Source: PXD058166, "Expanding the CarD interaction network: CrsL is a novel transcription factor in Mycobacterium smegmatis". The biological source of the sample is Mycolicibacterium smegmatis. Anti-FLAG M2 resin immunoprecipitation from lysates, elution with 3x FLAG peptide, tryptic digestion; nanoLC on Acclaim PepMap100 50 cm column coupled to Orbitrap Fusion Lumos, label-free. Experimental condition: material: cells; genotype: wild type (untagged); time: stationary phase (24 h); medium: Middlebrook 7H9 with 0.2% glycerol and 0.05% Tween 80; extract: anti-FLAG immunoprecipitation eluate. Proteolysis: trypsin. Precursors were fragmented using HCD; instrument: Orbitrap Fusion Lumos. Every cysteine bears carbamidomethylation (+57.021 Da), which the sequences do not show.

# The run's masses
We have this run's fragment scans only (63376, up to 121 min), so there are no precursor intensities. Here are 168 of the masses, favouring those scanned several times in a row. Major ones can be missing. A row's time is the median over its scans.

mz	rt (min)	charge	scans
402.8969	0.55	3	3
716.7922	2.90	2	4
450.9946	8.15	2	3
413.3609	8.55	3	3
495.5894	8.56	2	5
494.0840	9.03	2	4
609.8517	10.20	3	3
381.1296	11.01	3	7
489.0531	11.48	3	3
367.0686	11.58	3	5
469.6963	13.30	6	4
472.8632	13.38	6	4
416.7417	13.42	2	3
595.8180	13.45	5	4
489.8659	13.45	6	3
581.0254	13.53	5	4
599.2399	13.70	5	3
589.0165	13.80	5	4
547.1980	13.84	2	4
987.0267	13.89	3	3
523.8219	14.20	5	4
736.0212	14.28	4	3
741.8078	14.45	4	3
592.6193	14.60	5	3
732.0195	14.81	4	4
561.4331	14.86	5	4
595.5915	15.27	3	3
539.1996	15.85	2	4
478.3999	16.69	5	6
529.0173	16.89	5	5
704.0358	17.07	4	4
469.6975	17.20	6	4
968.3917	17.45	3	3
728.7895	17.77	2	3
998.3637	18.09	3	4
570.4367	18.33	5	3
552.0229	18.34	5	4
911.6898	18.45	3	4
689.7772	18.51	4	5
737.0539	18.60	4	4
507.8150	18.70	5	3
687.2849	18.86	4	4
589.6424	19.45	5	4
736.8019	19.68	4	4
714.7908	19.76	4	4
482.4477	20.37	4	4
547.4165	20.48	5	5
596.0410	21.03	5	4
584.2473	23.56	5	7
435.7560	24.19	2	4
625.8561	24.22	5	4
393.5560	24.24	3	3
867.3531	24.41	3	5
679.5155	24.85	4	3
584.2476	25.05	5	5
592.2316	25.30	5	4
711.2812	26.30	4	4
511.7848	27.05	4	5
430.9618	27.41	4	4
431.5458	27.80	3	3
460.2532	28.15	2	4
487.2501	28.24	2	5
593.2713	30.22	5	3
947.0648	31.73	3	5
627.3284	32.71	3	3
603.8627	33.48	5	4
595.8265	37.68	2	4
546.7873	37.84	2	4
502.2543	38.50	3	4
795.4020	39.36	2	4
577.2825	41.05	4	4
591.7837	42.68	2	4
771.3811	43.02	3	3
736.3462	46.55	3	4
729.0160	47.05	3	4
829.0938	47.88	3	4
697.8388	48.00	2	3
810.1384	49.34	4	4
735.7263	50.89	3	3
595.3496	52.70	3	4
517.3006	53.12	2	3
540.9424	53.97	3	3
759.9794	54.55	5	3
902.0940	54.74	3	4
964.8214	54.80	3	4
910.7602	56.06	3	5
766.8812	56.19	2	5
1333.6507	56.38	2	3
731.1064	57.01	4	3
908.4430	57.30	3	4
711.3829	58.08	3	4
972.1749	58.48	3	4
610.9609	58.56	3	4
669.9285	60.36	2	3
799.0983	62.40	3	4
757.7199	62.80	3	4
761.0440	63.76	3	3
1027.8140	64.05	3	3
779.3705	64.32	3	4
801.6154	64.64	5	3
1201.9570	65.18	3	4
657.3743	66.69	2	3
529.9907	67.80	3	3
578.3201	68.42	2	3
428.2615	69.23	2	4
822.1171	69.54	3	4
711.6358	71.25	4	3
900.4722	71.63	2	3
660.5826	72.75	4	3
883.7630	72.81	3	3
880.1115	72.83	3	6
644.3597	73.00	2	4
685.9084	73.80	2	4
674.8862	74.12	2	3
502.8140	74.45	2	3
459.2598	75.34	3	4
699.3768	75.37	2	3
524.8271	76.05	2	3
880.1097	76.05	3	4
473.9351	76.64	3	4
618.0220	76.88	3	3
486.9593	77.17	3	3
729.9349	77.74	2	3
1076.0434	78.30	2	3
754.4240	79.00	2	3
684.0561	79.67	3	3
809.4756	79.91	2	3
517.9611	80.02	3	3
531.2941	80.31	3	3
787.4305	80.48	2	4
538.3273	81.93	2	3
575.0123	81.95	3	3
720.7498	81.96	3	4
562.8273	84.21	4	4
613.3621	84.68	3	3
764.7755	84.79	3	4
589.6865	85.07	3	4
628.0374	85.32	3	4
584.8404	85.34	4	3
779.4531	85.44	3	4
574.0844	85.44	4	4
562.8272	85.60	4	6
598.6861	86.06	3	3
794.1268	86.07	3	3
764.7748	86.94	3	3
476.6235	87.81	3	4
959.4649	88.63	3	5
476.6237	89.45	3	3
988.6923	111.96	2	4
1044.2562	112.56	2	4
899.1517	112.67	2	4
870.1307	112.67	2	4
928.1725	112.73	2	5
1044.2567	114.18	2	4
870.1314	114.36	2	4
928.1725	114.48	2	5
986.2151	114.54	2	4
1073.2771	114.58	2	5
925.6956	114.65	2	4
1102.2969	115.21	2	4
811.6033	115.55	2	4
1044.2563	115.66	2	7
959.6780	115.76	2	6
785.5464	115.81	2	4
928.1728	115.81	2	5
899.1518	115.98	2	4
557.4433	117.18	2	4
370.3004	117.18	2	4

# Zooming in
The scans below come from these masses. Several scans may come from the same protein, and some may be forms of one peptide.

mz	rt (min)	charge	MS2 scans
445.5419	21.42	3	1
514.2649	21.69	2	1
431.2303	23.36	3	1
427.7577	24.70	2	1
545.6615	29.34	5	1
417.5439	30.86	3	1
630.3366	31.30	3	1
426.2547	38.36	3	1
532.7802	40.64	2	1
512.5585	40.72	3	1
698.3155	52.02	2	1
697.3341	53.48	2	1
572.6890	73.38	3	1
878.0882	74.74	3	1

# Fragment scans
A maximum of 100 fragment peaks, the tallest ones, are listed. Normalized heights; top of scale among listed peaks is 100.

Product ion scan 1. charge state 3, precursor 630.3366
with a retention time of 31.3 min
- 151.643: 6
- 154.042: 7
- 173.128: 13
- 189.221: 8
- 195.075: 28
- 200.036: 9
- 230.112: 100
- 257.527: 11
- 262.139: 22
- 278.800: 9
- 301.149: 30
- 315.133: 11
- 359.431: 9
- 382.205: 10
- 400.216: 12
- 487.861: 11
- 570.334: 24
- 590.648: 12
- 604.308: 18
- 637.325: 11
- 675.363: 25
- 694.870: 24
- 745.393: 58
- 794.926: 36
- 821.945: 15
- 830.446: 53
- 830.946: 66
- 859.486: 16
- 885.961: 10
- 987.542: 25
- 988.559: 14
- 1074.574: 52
ID: TQAVTSNLSGALAGKVEDK
Est. probability: 99%
Peak labels: {"230.112": "b2", "262.139": "y2", "301.149": "b3", "382.205": "b4-H2O", "400.216": "b4", "675.363": "y6", "694.870": "y14^2+", "745.393": "y15^2+", "794.926": "y16^2+", "830.446": "y17^2+", "830.946": "y17^2+ isotope", "859.486": "y8", "885.961": "y18-NH3^2+", "987.542": "y10", "1074.574": "y11"}

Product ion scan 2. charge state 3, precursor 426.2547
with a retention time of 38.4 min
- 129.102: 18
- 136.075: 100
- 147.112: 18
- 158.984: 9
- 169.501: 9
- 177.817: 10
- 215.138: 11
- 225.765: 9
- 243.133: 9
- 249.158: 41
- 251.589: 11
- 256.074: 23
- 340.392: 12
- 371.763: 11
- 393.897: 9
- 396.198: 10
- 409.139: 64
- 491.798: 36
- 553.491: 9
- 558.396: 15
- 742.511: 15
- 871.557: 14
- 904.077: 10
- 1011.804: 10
ID: YLEEAIKLGIK
Est. probability: 90%
Peak labels: {"129.102": "y1-H2O", "136.075": "imm. Y", "147.112": "y1", "215.138": "int(LE-CO)", "243.133": "int(LE)", "249.158": "a2", "371.763": "y7^2+", "491.798": "y9-H2O^2+", "558.396": "y5", "742.511": "y7", "871.557": "y8"}

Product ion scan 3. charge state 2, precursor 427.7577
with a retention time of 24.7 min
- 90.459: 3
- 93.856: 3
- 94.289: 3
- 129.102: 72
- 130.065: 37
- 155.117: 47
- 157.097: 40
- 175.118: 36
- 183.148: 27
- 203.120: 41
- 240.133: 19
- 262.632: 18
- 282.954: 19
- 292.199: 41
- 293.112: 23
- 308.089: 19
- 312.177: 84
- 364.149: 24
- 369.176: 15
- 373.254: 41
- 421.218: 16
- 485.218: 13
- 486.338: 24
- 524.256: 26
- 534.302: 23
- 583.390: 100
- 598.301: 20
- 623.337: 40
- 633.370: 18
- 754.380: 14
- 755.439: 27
ID: VGDPIVVR
Est. probability: 99%
Peak labels: {"129.102": "a2", "157.097": "b2", "175.118": "y1", "292.199": "y5^2+", "369.176": "b4", "373.254": "y3", "486.338": "y4", "583.390": "y5", "755.439": "y7"}

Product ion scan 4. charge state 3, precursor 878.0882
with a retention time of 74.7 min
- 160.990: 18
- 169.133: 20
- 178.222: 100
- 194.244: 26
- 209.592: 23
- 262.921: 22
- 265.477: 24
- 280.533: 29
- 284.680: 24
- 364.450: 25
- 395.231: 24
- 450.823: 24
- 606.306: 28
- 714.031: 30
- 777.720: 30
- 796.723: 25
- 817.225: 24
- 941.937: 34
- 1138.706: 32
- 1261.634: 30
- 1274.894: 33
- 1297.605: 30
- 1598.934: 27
ID: FVDFQIPEDMLGEYTQITTEQK
Est. probability: 60%
Peak labels: {"606.306": "y5", "941.937": "y16^2+", "1297.605": "y11"}

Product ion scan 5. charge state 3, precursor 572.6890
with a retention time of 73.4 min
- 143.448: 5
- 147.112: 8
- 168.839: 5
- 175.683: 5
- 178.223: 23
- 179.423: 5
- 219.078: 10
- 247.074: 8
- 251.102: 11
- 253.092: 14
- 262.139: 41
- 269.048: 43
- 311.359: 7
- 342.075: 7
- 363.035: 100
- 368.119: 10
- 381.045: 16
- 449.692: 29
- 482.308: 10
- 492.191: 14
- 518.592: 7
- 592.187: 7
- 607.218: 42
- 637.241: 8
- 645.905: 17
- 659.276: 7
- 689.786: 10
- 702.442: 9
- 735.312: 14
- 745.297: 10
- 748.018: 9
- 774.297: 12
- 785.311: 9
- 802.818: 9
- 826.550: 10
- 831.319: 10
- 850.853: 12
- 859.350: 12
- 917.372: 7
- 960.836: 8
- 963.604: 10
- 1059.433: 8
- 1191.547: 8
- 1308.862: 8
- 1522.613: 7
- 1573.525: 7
ID: EAIIAAAIHGLIVGVIR
Est. probability: 60%
Peak labels: {"482.308": "y9^2+", "826.550": "y8", "963.604": "y9"}

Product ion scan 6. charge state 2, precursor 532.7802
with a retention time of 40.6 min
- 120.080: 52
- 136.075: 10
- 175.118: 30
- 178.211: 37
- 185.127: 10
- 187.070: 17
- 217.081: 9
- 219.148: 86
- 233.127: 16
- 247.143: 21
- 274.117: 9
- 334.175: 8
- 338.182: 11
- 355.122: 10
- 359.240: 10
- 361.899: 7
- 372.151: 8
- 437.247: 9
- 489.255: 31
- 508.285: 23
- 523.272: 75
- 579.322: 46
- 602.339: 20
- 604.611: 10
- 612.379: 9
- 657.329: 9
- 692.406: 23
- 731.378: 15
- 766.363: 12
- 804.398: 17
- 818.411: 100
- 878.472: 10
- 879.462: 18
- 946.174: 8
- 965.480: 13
ID: VFSEIWQR
Est. probability: 99%
Peak labels: {"120.080": "imm. F", "175.118": "y1", "217.081": "int(SE)", "219.148": "a2", "247.143": "b2", "334.175": "b3", "489.255": "y3", "602.339": "y4", "731.378": "y5", "818.411": "y6", "965.480": "y7"}

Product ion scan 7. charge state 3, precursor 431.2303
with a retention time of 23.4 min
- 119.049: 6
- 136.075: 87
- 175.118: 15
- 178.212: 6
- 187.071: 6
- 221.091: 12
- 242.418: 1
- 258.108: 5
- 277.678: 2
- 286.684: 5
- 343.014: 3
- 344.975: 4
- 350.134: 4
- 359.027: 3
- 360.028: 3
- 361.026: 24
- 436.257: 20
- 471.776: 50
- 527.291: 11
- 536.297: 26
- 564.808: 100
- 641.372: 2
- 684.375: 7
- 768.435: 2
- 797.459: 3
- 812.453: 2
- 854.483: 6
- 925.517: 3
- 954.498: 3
ID: YGEAGLEQLRR
Est. probability: 99%
Peak labels: {"136.075": "imm. Y", "175.118": "y1", "187.071": "int(GE)", "221.091": "b2", "258.108": "int(EQ)", "286.684": "y4^2+", "350.134": "b3", "436.257": "y7^2+", "471.776": "y8^2+", "527.291": "y9-H2O^2+", "536.297": "y9^2+", "564.808": "y10^2+", "684.375": "y5-NH3", "797.459": "y6-NH3", "854.483": "y7-NH3", "925.517": "y8-NH3"}

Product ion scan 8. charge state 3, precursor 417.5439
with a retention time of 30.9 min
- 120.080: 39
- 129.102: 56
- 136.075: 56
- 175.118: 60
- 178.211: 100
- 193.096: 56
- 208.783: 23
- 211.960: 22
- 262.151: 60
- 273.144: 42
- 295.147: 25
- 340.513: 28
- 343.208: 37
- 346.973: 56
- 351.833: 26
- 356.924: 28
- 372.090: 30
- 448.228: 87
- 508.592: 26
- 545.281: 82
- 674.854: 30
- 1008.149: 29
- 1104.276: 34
ID: GYKLDEPWSR
Est. probability: 90%
Peak labels: {"136.075": "imm. Y", "175.118": "y1", "193.096": "a2", "262.151": "y2", "273.144": "y4^2+", "448.228": "y3", "545.281": "y4"}

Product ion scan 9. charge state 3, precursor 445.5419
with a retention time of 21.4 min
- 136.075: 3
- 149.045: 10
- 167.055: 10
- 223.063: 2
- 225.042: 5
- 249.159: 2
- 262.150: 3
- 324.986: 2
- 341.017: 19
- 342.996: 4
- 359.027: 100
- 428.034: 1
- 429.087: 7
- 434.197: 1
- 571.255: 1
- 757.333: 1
ID: LYTAEWHGDSR
Est. probability: 90%
Peak labels: {"136.075": "imm. Y", "249.159": "a2", "262.150": "y2", "434.197": "y4", "571.255": "y5", "757.333": "y6"}

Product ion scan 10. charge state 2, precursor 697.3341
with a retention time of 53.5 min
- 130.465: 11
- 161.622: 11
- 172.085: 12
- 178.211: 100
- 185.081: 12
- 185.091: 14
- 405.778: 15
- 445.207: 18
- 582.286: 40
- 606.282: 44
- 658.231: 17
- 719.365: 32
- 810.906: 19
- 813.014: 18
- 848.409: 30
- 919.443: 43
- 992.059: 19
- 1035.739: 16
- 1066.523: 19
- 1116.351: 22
ID: [Acetyl]-TSPFAELNTTDR
Est. probability: 99%
Peak labels: {"185.091": "int(SP)", "445.207": "int(PFAE)", "582.286": "y10^2+", "606.282": "y5", "719.365": "y6", "848.409": "y7", "919.443": "y8", "1066.523": "y9"}

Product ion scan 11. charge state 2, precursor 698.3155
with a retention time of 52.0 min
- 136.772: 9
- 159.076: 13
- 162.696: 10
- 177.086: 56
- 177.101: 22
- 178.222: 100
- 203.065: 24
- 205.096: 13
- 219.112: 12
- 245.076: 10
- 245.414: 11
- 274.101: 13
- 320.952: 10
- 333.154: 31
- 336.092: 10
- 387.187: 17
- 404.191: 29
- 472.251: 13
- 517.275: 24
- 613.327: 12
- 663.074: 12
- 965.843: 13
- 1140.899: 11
ID: GFQALTDEELDSA
Est. probability: 90%
Peak labels: {"159.076": "y2-H2O", "177.086": "y2", "177.101": "a2", "203.065": "int(DS)", "205.096": "b2", "245.076": "int(DE)", "274.101": "y3-H2O", "333.154": "b3", "387.187": "y4-H2O", "404.191": "b4", "517.275": "b5"}

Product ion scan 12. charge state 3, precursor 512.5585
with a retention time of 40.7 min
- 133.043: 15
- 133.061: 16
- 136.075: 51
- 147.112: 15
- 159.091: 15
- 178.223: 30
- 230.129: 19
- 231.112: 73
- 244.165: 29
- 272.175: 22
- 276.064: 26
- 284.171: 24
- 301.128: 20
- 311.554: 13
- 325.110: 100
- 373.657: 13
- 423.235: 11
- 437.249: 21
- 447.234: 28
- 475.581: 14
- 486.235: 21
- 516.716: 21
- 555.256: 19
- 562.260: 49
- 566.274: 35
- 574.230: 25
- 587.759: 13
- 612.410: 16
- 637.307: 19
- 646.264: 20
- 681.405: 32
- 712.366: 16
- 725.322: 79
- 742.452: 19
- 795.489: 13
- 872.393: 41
ID: QFIDCFYDYHK
Est. probability: 99%
Peak labels: {"133.043": "imm. C(cam)", "136.075": "imm. Y", "147.112": "y1", "284.171": "y2", "447.234": "y3", "486.235": "b4-H2O", "516.716": "y7^2+", "562.260": "y4", "574.230": "y8^2+", "646.264": "b5-H2O", "725.322": "y5", "872.393": "y6"}

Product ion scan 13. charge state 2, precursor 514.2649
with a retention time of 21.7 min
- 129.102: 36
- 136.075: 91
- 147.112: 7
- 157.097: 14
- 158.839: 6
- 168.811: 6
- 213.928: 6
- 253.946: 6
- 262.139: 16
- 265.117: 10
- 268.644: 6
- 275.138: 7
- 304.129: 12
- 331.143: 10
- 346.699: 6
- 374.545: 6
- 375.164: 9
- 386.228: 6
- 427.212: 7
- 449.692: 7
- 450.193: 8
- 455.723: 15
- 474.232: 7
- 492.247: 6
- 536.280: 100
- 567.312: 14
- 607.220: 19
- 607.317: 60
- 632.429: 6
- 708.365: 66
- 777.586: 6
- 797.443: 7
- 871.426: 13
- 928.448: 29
ID: VGYTAPTYR
Est. probability: 99%
Peak labels: {"129.102": "a2", "136.075": "imm. Y", "157.097": "b2", "265.117": "int(YT)", "268.644": "y4^2+", "427.212": "y7-H2O^2+", "455.723": "y8-H2O^2+", "474.232": "b5-H2O", "492.247": "b5", "536.280": "y4", "607.317": "y5", "708.365": "y6", "871.426": "y7", "928.448": "y8"}

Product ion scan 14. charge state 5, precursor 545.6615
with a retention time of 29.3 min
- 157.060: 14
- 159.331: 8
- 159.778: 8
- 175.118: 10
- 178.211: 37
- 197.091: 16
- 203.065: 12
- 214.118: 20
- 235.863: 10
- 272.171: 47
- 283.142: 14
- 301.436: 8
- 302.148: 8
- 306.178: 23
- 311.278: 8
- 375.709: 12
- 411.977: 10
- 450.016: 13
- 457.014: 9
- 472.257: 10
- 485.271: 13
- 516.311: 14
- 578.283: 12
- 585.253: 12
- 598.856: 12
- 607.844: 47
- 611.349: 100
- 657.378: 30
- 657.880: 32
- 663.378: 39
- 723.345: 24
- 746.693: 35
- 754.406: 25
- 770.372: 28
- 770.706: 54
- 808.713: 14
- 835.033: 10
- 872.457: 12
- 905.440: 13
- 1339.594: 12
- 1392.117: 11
ID: VNSDAADELHVHSNPEHNFPIEPR
Est. probability: 90%
Peak labels: {"175.118": "y1", "197.091": "b2-NH3", "214.118": "b2", "272.171": "y2", "283.142": "b3-H2O", "306.178": "y5^2+", "472.257": "int(NFPI)", "611.349": "y5", "746.693": "y19^3+", "770.372": "y20^3+", "770.706": "y20^3+ isotope", "808.713": "y21^3+", "872.457": "y7", "905.440": "y15^2+"}

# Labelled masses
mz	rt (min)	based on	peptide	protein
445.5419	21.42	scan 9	LYTAEWHGDSR	Amidohydrolase 2 (I7FZ73)
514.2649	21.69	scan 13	VGYTAPTYR	Transmembrane protein (A0R053)
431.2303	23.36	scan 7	YGEAGLEQLRR	Amidohydrolase 2 (I7FZ73)
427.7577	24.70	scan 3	VGDPIVVR	EfeO-type cupredoxin-like domain-containing protein (A0R6C7)
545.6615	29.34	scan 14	VNSDAADELHVHSNPEHNFPIEPR	EfeO-type cupredoxin-like domain-containing protein (A0R6C7)
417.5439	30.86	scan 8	GYKLDEPWSR	Amidohydrolase 2 (I7FZ73)
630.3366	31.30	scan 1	TQAVTSNLSGALAGKVEDK	ino1
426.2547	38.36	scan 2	YLEEAIKLGIK	Amidohydrolase 2 (I7FZ73)
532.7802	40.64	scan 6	VFSEIWQR	Integral membrane protein (I7GG15)
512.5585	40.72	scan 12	QFIDCFYDYHK	Amidohydrolase 2 (I7FZ73)
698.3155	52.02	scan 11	GFQALTDEELDSA	Integral membrane protein (I7GG15)
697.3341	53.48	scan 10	[Acetyl]-TSPFAELNTTDR	Transmembrane protein (A0R053)
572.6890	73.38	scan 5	EAIIAAAIHGLIVGVIR (uncertain)	Integral membrane protein (I7GG15), if the peptide is right
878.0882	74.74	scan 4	FVDFQIPEDMLGEYTQITTEQK (uncertain)	Amidohydrolase 2 (I7FZ73), if the peptide is right

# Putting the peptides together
- Scans 2, 7, 8, 9 and 12: 5 peptides of Amidohydrolase 2 (MSMEI_1931, I7FZ73). These scans cover residues 33-43, 120-130, 142-162 and 164-174 of its 347 residues. Scan 4 may belong here too.
- Scans 3 and 14: 2 peptides of EfeO-type cupredoxin-like domain-containing protein (MSMEG_6502, A0R6C7). These scans cover residues 83-114 of its 147 residues.
- Scans 6 and 11: 2 peptides of Integral membrane protein (MSMEI_6485, I7GG15). These scans cover residues 26-33 and 79-91 of its 91 residues. Scan 5 may belong here too.
- Scans 10 and 13: 2 peptides of Transmembrane protein (MSMEG_4264, A0R053). These scans cover residues 2-13 and 103-111 of its 187 residues.